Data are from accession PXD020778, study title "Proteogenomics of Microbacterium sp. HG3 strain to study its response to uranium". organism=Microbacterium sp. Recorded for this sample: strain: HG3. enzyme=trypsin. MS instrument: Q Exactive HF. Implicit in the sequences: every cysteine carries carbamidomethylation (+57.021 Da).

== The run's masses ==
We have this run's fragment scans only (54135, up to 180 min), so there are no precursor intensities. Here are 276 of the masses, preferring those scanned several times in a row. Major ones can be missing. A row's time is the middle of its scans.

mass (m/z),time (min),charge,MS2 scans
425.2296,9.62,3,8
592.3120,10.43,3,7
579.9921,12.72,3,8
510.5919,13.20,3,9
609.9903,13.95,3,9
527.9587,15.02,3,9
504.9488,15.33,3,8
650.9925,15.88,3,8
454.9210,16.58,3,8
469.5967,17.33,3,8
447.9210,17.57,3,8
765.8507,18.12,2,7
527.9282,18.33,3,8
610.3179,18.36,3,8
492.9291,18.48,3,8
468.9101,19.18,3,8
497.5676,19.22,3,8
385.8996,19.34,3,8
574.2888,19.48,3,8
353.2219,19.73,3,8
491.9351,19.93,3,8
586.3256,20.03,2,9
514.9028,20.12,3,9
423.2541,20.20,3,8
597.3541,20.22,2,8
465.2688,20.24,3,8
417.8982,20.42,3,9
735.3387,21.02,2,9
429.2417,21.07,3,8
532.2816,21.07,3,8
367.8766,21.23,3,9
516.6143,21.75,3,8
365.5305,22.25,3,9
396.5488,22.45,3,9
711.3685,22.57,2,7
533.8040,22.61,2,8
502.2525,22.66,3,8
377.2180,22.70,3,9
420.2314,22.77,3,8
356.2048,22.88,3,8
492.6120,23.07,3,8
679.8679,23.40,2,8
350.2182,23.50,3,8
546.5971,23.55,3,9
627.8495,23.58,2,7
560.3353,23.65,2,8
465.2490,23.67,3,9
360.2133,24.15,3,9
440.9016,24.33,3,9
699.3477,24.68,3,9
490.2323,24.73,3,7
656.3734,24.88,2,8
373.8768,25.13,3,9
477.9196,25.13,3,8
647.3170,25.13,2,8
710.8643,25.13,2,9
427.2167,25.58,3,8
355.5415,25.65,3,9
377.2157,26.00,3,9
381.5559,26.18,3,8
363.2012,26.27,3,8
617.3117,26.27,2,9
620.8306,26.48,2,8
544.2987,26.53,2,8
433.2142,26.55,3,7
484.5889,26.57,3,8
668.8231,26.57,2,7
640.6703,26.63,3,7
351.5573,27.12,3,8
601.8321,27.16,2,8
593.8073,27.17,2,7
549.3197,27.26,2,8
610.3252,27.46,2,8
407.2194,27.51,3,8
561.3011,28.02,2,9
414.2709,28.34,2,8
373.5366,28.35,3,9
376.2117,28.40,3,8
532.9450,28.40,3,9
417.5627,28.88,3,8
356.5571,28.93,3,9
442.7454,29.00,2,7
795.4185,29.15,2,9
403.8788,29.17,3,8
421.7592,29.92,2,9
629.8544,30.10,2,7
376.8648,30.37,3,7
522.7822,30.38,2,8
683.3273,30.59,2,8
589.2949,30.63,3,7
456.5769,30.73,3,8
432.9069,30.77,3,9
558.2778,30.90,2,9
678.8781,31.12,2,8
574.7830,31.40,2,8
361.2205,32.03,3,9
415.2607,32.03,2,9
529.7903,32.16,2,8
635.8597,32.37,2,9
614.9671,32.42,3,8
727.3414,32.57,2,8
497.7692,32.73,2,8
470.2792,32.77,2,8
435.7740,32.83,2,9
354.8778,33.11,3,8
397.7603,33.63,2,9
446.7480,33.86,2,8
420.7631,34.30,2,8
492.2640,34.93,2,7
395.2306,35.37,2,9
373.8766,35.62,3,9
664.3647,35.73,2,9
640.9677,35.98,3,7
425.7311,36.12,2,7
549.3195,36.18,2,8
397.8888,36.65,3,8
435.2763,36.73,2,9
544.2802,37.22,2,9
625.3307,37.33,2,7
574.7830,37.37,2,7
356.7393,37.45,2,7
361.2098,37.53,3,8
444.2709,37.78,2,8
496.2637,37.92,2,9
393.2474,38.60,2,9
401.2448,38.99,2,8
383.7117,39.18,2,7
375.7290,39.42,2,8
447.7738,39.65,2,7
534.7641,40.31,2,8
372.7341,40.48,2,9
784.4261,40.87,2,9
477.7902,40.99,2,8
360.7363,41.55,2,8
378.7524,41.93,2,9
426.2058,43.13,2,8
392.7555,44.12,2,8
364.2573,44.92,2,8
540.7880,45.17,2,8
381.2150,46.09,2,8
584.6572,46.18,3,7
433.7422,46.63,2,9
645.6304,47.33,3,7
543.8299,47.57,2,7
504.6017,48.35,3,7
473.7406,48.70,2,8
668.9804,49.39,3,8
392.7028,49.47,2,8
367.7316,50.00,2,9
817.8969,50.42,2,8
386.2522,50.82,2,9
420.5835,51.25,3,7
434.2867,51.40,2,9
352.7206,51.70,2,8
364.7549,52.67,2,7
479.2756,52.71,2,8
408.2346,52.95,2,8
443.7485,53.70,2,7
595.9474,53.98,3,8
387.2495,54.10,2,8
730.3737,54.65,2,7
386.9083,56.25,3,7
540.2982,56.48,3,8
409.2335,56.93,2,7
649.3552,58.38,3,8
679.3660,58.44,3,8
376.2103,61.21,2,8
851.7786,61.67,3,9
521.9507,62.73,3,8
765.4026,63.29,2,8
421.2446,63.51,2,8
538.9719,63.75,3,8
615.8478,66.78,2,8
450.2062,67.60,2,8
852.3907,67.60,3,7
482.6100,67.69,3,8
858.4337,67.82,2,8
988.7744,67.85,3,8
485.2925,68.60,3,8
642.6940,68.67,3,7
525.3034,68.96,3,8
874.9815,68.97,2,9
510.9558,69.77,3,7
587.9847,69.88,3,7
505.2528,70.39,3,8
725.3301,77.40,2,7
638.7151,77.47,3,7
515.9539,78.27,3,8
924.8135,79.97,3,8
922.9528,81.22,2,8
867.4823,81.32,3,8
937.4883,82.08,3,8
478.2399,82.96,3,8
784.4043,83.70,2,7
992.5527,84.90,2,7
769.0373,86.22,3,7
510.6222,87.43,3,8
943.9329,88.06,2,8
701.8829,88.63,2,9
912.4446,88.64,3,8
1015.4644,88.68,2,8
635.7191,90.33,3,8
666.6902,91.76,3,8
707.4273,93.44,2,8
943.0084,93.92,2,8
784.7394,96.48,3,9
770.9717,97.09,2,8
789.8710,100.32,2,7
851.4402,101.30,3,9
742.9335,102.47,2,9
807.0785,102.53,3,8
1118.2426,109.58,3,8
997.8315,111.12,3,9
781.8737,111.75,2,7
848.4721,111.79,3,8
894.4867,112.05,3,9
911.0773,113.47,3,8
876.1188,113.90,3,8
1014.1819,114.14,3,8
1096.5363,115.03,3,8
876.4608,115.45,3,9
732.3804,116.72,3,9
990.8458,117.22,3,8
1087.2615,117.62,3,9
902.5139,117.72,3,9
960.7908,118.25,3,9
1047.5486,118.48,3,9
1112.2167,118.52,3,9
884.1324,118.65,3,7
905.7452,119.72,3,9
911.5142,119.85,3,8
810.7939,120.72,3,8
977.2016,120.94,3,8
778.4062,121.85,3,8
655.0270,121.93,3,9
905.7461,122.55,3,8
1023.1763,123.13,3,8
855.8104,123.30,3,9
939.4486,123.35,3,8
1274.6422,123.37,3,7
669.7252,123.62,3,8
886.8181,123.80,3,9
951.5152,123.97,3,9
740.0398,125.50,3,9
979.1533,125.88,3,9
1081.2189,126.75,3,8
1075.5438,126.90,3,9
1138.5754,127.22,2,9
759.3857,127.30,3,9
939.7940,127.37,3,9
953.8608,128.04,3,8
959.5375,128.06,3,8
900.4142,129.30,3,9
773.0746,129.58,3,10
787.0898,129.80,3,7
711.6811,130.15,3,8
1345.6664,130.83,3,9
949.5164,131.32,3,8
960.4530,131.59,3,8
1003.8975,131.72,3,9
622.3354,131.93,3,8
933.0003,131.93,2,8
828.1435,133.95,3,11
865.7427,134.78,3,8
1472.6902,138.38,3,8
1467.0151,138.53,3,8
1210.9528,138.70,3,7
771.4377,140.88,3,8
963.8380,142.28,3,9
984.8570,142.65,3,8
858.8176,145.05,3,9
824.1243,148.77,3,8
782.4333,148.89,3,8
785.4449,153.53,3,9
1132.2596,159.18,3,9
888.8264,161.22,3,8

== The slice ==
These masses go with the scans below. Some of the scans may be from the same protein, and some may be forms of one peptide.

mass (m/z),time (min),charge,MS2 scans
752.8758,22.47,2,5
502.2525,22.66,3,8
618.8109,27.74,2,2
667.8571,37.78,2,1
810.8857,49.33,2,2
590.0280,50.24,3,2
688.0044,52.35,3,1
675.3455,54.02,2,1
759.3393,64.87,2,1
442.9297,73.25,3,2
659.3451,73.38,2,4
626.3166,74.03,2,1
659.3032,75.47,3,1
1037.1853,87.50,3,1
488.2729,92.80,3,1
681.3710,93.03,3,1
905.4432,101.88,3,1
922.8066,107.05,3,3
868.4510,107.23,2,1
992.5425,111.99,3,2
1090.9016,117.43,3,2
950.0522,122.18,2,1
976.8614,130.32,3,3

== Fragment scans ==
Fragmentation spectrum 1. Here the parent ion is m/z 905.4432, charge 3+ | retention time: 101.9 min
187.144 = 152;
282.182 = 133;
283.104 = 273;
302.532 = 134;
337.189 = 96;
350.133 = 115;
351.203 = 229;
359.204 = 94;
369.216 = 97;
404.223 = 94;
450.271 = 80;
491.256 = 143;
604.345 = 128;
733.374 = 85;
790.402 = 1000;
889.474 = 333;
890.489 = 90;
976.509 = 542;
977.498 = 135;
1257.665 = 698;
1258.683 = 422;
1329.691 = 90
Peak labels:
282.182 int. PAL
404.223 y3
491.256 y4
604.345 y5
733.374 y6
790.402 y7
889.474 y8
976.509 y9
1257.665 y12
Candidates, best first:
1) TDFADTFTQVDAAAPALSVGELSTQR at M+3 (favoured)
2) TDFADTFTQ(deam)VDAAAPALSVGELSTQR at M+2 (outside chance)
Either deamidation, or the instrument picked a heavier isotope.

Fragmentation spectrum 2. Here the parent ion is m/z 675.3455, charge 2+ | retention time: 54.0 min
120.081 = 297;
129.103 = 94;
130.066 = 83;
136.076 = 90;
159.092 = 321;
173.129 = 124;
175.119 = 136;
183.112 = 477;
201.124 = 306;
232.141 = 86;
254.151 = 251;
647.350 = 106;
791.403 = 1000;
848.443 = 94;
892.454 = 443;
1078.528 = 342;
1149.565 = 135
Peak labels:
136.076 Y immonium
159.092 W immonium
173.129 a2
175.119 y1
183.112 b2-H2O
201.124 b2
232.141 y2
254.151 b3-H2O
791.403 y7
892.454 y8
1078.528 y9
1149.565 y10
Candidates, best first:
1) VTAWTPEYVAGR (secure)

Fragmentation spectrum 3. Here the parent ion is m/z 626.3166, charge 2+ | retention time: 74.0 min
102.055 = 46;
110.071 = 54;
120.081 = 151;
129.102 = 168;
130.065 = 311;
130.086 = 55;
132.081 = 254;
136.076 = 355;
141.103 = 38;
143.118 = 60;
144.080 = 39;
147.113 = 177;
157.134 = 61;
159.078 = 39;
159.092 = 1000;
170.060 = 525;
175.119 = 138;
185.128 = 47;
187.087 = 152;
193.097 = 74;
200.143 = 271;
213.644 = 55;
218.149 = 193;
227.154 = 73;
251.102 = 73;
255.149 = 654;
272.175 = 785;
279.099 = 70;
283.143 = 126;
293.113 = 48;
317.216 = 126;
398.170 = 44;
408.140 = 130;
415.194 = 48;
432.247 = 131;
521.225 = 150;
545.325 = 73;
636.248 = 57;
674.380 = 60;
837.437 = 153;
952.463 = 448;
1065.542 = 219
Peak labels:
102.055 E immonium
129.102 y1-H2O
130.086 y1-NH3
136.076 Y immonium
147.113 y1
159.092 W immonium
218.149 y2
251.102 int. DY-CO
272.175 a2
279.099 int. DY
293.113 int. YE
317.216 y3
408.140 int. DYE
415.194 b3
432.247 y4
521.225 int. LDYE
545.325 y5
674.380 y6
837.437 y7
952.463 y8
1065.542 y9
Candidates, best first:
1) WLDYELDVAK (secure)
Protein: Uncharacterized protein (NMQ05_00950, A0ACD4B6P2, Microbacterium maritypicum)

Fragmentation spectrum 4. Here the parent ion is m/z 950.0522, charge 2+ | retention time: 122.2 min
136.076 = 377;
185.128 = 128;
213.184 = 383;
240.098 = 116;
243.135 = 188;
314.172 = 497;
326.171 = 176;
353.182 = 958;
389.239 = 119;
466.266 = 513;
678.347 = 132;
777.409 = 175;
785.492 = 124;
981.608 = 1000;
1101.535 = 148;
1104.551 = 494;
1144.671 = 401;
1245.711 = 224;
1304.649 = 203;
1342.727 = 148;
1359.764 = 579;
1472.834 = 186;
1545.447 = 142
Peak labels:
136.076 Y immonium
185.128 b2
243.135 int. EL
314.172 b3
785.492 y7
981.608 y9
1144.671 y10
1245.711 y11
1342.727 y12-NH3
1359.764 y12
1472.834 y13
Candidates, best first:
1) LAELLNTYPVALLELAR (secure)

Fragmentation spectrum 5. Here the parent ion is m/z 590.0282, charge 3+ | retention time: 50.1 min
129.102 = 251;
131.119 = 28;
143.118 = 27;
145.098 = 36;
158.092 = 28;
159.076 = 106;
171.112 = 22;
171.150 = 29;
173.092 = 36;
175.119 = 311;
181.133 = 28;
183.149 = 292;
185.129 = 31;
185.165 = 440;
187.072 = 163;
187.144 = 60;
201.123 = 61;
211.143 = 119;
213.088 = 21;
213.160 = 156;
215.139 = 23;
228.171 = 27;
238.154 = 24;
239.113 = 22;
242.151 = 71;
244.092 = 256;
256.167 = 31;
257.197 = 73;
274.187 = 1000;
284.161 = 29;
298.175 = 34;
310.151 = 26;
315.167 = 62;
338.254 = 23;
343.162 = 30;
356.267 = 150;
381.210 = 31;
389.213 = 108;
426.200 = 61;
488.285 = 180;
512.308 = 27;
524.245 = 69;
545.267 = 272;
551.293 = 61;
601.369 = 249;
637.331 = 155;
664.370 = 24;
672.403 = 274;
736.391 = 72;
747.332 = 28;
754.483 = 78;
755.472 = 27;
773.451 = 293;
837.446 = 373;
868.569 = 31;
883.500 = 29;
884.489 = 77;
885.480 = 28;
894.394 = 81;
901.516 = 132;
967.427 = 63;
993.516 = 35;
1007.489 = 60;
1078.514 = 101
Peak labels:
129.102 b2++
145.098 int. TA-CO
158.092 y1-NH3
173.092 int. TA
175.119 y1
183.149 int. PL-CO
185.129 int. AL
187.144 int. TL-CO
201.123 int. LS
211.143 int. PL
215.139 int. TL
228.171 int. KV
242.151 int. LQ
257.197 b2
274.187 y2
298.175 int. PLS
338.254 b3-H2O
356.267 b3
389.213 y3
488.285 y4
512.308 int. PLSTL
601.369 y5
672.403 y6
754.483 b7
773.451 y7
883.500 y8-H2O
884.489 y8-NH3
901.516 y8
Candidates, best first:
1) KKVPLSTLQTALVDVR (secure)
Likely interfering peptide: VIVAATHAIFSDPASDR (3+, m/z 590.64): b2 213.160, y5 545.267, y7 747.332, y8 894.394, y10 1078.514

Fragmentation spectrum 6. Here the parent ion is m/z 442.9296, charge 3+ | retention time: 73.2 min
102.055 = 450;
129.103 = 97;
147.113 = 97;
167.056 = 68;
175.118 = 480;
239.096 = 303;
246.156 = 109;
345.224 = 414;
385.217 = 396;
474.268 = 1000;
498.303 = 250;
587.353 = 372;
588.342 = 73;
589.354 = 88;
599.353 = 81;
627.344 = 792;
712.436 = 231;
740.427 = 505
Peak labels:
102.055 E immonium
175.118 y1
246.156 y2
345.224 y3
385.217 b3
474.268 y4
498.303 b4
587.353 y5
599.353 a5
627.344 b5
712.436 a6
740.427 b6
Candidates, best first:
1) RLDLELLEVAR (secure)
Protein: Dihydrofolate reductase family protein (PWF71_09520, A0AAJ5SHJ2, Microbacterium maritypicum)

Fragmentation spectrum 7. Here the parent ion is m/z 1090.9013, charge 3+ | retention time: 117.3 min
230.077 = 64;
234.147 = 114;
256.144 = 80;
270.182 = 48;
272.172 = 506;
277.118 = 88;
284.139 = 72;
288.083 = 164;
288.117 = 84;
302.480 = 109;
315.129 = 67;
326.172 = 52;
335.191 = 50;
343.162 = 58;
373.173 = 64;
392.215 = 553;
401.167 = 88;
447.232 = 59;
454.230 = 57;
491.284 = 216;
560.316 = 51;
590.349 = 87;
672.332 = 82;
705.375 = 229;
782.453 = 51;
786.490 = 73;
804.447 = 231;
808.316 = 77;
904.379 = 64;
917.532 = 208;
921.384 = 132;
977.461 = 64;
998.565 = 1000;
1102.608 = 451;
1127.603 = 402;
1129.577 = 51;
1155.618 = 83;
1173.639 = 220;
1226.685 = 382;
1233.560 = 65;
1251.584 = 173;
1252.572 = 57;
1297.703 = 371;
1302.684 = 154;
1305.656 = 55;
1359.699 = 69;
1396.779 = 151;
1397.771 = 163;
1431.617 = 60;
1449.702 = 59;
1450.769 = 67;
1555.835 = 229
Peak labels:
270.182 int. GIV
288.083 b3
326.172 int. VEP
373.173 a4
401.167 b4
447.232 y4
454.230 int. EPNL
560.316 y5
786.490 y7
998.565 y9
1127.603 y10
1226.685 y11
1251.584 b12
1297.703 y12
1396.779 y13
1397.771 y13 13C
Candidates, best first:
1) DDGIVDIGLHSEPNLEAVVAVEPDLIISGQR (probable)
Likely interfering peptide: TADAGDYNLGQELTVDGTFEAGQLVDVVGTSK (3+, m/z 1090.86): y2 234.147, b3 288.117, y3 335.191, y4 392.215, y5 491.284, y6 590.349, y7 705.375, y8 804.447, b8 808.316, y9 917.532, y11 1102.608, y13 1302.684

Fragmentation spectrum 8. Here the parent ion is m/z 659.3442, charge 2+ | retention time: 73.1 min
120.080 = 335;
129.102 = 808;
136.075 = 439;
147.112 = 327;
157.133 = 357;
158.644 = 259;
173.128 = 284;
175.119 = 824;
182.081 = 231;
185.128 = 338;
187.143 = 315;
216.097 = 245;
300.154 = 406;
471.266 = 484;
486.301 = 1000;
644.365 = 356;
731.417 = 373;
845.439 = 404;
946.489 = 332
Peak labels:
120.080 F immonium
175.119 y1
216.097 int. TN
486.301 y4
644.365 y6
731.417 y7
845.439 y8
946.489 y9
Candidates, best first:
1) (pyro)-QFITNSGTPITR (secure)
Protein: Acyl-CoA dehydrogenase family protein (PWF71_08530, A0AAJ5VE78, Microbacterium maritypicum)

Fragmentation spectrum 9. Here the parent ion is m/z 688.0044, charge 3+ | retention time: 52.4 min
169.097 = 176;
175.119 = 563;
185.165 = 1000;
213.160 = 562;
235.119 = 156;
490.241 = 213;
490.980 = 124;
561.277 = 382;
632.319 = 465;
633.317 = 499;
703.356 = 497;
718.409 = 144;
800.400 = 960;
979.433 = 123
Peak labels:
169.097 int. AP
175.119 y1
185.165 a2
213.160 b2
235.119 int. PH
490.241 y3
561.277 y4
632.319 y5
703.356 y6
800.400 y7
Candidates, best first:
1) LVAPHTVGADADDPAAAWER (probable)

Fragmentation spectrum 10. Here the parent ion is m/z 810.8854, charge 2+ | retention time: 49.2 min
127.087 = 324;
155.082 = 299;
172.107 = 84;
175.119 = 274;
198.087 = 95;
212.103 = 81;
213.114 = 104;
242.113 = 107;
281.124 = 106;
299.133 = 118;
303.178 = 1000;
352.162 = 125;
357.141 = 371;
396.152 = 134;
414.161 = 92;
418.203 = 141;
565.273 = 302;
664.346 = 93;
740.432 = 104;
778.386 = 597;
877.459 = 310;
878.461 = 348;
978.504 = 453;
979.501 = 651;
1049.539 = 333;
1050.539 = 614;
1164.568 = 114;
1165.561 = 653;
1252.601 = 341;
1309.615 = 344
Peak labels:
127.087 int. GP-CO
155.082 int. GP
175.119 y1
198.087 b3-H2O
212.103 int. GPG
242.113 int. SGP
299.133 int. SGPG
303.178 y3
352.162 b5-H2O
357.141 int. PGSD
418.203 y4
565.273 y5
664.346 y6
778.386 y7
877.459 y8
878.461 y8 13C
978.504 y9
1049.539 y10
1164.568 y11
Candidates, best first:
1) ASGPGSDATVNVFDGAR (secure)

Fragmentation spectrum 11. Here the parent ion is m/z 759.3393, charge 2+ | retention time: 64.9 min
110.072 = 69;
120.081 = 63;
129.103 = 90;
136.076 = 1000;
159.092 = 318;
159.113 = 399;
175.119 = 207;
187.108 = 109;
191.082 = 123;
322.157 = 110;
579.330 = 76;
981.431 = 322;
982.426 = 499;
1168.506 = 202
Peak labels:
136.076 Y immonium
159.092 W immonium
159.113 a2
175.119 y1
187.108 b2
579.330 y4
981.431 y8
982.426 y8 13C
Candidates, best first:
1) SVYWGDDDYQLR at M+1 (probable)

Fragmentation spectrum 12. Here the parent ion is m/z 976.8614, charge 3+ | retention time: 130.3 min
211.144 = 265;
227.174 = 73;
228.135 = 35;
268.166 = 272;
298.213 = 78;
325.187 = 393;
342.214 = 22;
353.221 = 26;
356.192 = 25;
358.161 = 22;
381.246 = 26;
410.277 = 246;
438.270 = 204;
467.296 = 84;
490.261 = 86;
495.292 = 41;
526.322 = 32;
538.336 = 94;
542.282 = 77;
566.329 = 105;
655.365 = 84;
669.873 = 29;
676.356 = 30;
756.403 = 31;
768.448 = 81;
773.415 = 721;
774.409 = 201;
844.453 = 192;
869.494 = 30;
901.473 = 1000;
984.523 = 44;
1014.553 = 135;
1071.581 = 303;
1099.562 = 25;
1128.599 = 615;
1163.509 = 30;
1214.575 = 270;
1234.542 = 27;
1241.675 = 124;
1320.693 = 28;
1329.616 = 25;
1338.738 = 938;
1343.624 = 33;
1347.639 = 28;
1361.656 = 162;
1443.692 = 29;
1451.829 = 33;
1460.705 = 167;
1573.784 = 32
Peak labels: no assignments
Candidates, best first: unidentified

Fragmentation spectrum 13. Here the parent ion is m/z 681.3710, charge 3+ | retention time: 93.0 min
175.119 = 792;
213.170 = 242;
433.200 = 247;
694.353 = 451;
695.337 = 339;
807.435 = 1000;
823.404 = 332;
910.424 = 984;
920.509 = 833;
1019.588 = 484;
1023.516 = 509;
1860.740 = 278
Peak labels:
175.119 y1
433.200 y3
694.353 b7
695.337 y5
807.435 b8
823.404 y6
910.424 y7
920.509 b9
1019.588 b10
1023.516 y8
Candidates, best first:
1) STHPSLAILVLSQYVEER (secure)
Protein: Response regulator transcription factor (PWF71_00050, A0AAJ5VBA0, Microbacterium maritypicum)

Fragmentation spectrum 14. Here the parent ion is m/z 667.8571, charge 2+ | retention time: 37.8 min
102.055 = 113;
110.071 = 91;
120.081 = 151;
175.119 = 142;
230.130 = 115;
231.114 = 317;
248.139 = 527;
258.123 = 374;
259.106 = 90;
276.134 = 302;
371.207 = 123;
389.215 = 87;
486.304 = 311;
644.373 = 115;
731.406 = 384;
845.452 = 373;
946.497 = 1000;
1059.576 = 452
Against scan 8, the neutral mass is about 17.03 Da heavier. Shared peaks include scan 8's y1, y4, y6, y7, y8 and y9.
Peak labels:
120.081 F immonium
175.119 y1
248.139 a2
258.123 b2-H2O
259.106 b2-NH3
276.134 b2
371.207 b3-H2O
389.215 b3
486.304 y4
644.373 y6
731.406 y7
845.452 y8
946.497 y9
1059.576 y10
Candidates, best first:
1) QFITNSGTPITR (secure)
Protein: Acyl-CoA dehydrogenase family protein (PWF71_08530, A0AAJ5VE78, Microbacterium maritypicum)

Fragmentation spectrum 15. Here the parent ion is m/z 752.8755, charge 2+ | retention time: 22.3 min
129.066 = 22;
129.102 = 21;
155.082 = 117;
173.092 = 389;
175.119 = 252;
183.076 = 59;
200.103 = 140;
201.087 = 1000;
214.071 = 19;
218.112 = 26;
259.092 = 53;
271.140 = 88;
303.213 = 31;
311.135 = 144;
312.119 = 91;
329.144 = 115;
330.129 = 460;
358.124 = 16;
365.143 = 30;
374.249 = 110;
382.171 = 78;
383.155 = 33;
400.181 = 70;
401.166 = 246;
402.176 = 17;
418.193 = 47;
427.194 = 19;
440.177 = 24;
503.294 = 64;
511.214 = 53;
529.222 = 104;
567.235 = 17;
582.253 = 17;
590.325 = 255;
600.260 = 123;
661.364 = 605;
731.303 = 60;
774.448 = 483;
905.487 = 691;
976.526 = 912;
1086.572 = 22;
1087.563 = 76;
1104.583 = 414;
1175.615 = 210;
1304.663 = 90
Peak labels:
173.092 a2
175.119 y1
183.076 b2-H2O
200.103 int. AQ
201.087 b2
259.092 int. EE
271.140 int. AQA
303.213 y2
311.135 int. EAQ-H2O
312.119 b3-H2O
329.144 int. EAQ
330.129 b3
374.249 y3
383.155 b4-H2O
400.181 int. EAQA
401.166 b4
503.294 y4
511.214 b5-H2O
529.222 b5
582.253 b6-H2O
590.325 y5
600.260 b6
661.364 y6
731.303 b7
774.448 y7
905.487 y8
976.526 y9
1086.572 y10-H2O
1087.563 y10-NH3
1104.583 y10
1175.615 y11
1304.663 y12
Candidates, best first:
1) AEEAQAMIASEAKR (secure)

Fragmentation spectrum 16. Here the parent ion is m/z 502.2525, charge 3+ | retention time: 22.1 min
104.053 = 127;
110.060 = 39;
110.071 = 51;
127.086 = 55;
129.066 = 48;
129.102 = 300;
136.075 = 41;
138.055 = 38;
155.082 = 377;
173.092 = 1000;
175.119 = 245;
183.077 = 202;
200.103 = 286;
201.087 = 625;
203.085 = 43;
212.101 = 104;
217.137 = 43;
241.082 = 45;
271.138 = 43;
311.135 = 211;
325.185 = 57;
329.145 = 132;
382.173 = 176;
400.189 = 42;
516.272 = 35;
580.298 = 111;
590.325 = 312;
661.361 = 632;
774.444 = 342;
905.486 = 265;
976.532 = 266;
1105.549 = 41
Same neutral mass as scan 15, in a different charge state and at about the same time. The peaks in common include scan 15's b2, y1, y5, y6, y7, y8 and y9.
Peak labels:
104.053 M immonium
173.092 a2
175.119 y1
183.077 b2-H2O
200.103 int. AQ
201.087 b2
203.085 int. AM
271.138 int. AQA
311.135 int. EAQ-H2O
329.145 int. EAQ
590.325 y5
661.361 y6
774.444 y7
905.486 y8
976.532 y9
Candidates, best first:
1) AEEAQAMIASEAKR (secure)

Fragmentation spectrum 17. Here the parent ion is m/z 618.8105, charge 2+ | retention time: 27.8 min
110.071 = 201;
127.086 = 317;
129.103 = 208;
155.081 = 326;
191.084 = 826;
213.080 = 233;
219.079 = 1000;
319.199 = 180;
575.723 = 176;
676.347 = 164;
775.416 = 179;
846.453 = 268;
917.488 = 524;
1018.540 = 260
Peak labels:
129.103 y1-H2O
155.081 b2-CH4SO
191.084 a2
219.079 b2
319.199 y3
676.347 y6
775.416 y7
846.453 y8
917.488 y9
1018.540 y10
Candidates, best first:
1) M(ox)ATAAVDELATK (secure)

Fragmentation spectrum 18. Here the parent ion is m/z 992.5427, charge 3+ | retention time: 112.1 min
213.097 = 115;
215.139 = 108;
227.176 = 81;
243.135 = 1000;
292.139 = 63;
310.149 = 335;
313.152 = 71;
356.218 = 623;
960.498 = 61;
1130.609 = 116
Peak labels:
213.097 y2
215.139 a2
227.176 int. LL
243.135 b2
292.139 y3-H2O
310.149 y3
313.152 int. PAGS
356.218 b3
Candidates, best first:
1) IELLPAGSPAAAFGAALVGASTTEKEIVPHG at M+1 (uncertain)

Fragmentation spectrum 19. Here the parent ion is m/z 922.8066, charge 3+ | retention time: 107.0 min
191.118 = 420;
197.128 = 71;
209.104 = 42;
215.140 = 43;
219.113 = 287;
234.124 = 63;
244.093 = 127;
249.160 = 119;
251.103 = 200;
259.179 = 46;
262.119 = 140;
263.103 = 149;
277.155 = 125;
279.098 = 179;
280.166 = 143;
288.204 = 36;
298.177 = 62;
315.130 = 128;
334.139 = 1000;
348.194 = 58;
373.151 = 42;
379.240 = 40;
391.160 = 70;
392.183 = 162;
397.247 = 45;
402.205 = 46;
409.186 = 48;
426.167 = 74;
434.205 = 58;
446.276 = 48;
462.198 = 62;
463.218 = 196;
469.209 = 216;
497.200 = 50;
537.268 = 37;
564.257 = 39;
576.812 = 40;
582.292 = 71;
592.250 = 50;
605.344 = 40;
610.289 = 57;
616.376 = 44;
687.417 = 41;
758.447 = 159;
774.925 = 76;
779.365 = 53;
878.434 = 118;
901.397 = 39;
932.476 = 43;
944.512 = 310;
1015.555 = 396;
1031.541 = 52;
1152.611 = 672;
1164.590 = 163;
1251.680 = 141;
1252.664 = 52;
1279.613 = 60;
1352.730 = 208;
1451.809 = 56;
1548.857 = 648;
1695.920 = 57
Peak labels:
191.118 a2
197.128 int. PV
209.104 int. HA
219.113 b2
234.124 int. NF-CO
244.093 int. EN
249.160 int. YL-CO
251.103 int. DY-CO
262.119 int. NF
263.103 int. FD
277.155 int. YL
279.098 int. DY
280.166 int. PVT-H2O
288.204 y2
298.177 int. PVT
315.130 int. AEN
334.139 b3
348.194 int. YLA
373.151 int. ENF-H2O
391.160 int. ENF
392.183 int. DYL
397.247 int. PVTV
409.186 int. NFF
426.167 int. FDY
446.276 y4
462.198 int. AENF
463.218 int. DYLA
469.209 a4
497.200 b4
576.812 y12++
582.292 a5
605.344 int. PVTVHA
610.289 b5
616.376 y6
687.417 y7
758.447 y8
774.925 y16++
944.512 y10
1015.555 y11
1152.611 y12
1251.680 y13
1352.730 y14
1451.809 y15
1548.857 y16
1695.920 y17
Candidates, best first:
1) AFDYLAENFFPVTVHAGEAAGLASIR (probable)

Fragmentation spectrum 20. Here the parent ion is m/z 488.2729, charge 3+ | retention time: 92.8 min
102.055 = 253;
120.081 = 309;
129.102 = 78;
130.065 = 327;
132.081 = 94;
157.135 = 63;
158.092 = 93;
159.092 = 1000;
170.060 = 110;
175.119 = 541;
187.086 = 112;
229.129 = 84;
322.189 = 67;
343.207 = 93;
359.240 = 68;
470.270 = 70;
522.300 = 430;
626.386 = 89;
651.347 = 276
Peak labels:
102.055 E immonium
120.081 F immonium
158.092 y1-NH3
159.092 W immonium
175.119 y1
322.189 y2
522.300 y4
626.386 b6
651.347 y5
Candidates, best first:
1) KLALEAWESLFR (probable)
Protein: MarR family transcriptional regulator (MLI01_29570, A0A4Y4BBD2, Microbacterium maritypicum)

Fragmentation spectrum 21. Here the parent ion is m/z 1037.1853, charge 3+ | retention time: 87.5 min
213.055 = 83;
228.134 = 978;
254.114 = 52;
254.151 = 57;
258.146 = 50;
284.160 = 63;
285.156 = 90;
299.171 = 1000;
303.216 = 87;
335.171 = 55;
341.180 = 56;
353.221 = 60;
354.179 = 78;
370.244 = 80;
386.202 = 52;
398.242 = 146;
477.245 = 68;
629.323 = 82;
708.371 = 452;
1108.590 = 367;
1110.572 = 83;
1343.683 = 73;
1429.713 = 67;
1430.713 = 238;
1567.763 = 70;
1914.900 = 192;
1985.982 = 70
Peak labels:
228.134 b2
258.146 int. AVS
284.160 int. VSP
285.156 int. NAV
299.171 b3
370.244 a4
398.242 b4
708.371 y6
1108.590 y10
1429.713 y13
Candidates, best first:
1) INAVSPSVLEDAPSYHSSFPGFVPVSSYR (uncertain)

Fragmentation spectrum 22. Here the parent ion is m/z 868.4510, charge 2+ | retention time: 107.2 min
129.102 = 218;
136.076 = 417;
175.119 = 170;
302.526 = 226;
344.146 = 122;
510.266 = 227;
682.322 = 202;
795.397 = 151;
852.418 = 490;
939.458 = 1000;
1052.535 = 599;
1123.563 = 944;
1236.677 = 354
Peak labels:
129.102 a2
136.076 Y immonium
175.119 y1
344.146 int. DDL
510.266 y4
682.322 y6
795.397 y7
852.418 y8
939.458 y9
1052.535 y10
1123.563 y11
Candidates, best first:
1) GVDDLLALSGIGDYTAR (secure)

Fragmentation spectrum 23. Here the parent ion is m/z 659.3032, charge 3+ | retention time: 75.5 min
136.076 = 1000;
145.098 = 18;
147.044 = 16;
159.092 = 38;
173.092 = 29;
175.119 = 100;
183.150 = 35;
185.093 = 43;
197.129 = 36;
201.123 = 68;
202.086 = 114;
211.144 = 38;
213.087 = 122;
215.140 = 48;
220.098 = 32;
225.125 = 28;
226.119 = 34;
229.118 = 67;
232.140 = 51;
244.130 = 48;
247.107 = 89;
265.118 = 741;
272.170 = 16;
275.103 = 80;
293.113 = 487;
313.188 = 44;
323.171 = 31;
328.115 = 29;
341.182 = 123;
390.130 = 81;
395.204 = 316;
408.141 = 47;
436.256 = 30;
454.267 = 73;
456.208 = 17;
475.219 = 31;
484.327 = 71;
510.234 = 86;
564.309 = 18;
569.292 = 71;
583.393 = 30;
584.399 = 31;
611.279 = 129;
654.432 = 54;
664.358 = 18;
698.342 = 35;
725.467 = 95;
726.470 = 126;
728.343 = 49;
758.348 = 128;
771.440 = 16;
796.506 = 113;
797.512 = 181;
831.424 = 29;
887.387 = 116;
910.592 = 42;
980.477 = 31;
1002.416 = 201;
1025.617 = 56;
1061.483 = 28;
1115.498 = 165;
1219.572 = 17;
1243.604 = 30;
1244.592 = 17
Peak labels:
136.076 Y immonium
175.119 y1
185.093 int. DP-CO
201.123 int. ID-CO
213.087 int. DP
229.118 int. ID
232.140 y2
244.130 int. DK
247.107 y4-NH3++
265.118 a2
275.103 b2-H2O
293.113 b2
328.115 int. DPD
341.182 int. PDK
395.204 y3
454.267 int. PDKL
456.208 int. DPDK
510.234 y4
569.292 int. PDKLD
611.279 y5
728.343 y12++
758.348 y6
887.387 y7
1002.416 y8
1115.498 y9
1243.604 y10
Candidates, best first:
1) YEIDPDKLDEFTDYGR (secure)
Likely interfering peptide: EYDIAAAVPIVR (2+, m/z 658.86): b3 408.141, y4 484.327, y5 583.393, y6 654.432, y7 725.467, y8 796.506

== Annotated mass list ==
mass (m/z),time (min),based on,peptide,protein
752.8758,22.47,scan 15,AEEAQAMIASEAKR,-
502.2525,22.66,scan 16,AEEAQAMIASEAKR,-
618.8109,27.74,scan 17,M(ox)ATAAVDELATK,-
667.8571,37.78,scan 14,QFITNSGTPITR,Acyl-CoA dehydrogenase family protein (A0AAJ5VE78)
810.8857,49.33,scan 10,ASGPGSDATVNVFDGAR,-
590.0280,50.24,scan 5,KKVPLSTLQTALVDVR,-
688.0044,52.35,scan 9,LVAPHTVGADADDPAAAWER,-
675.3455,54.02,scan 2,VTAWTPEYVAGR,-
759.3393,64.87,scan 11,SVYWGDDDYQLR at M+1,-
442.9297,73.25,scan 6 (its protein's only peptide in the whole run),RLDLELLEVAR,Dihydrofolate reductase family protein (A0AAJ5SHJ2) (rests on one peptide)
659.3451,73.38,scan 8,(pyro)-QFITNSGTPITR,Acyl-CoA dehydrogenase family protein (A0AAJ5VE78)
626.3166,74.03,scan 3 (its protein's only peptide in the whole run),WLDYELDVAK,Uncharacterized protein (A0ACD4B6P2) (rests on one peptide)
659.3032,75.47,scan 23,YEIDPDKLDEFTDYGR,-
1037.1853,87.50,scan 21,INAVSPSVLEDAPSYHSSFPGFVPVSSYR (uncertain),-
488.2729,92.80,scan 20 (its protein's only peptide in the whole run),KLALEAWESLFR,MarR family transcriptional regulator (A0A4Y4BBD2) (rests on one peptide)
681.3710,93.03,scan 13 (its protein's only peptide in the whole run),STHPSLAILVLSQYVEER,Response regulator transcription factor (A0AAJ5VBA0) (rests on one peptide)
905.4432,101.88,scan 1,TDFADTFTQVDAAAPALSVGELSTQR at M+3 (uncertain),-
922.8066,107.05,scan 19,AFDYLAENFFPVTVHAGEAAGLASIR,-
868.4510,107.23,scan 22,GVDDLLALSGIGDYTAR,-
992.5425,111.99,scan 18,IELLPAGSPAAAFGAALVGASTTEKEIVPHG at M+1 (uncertain),-
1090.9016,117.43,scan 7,DDGIVDIGLHSEPNLEAVVAVEPDLIISGQR,-
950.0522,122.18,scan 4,LAELLNTYPVALLELAR,-
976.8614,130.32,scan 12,unlabelled,-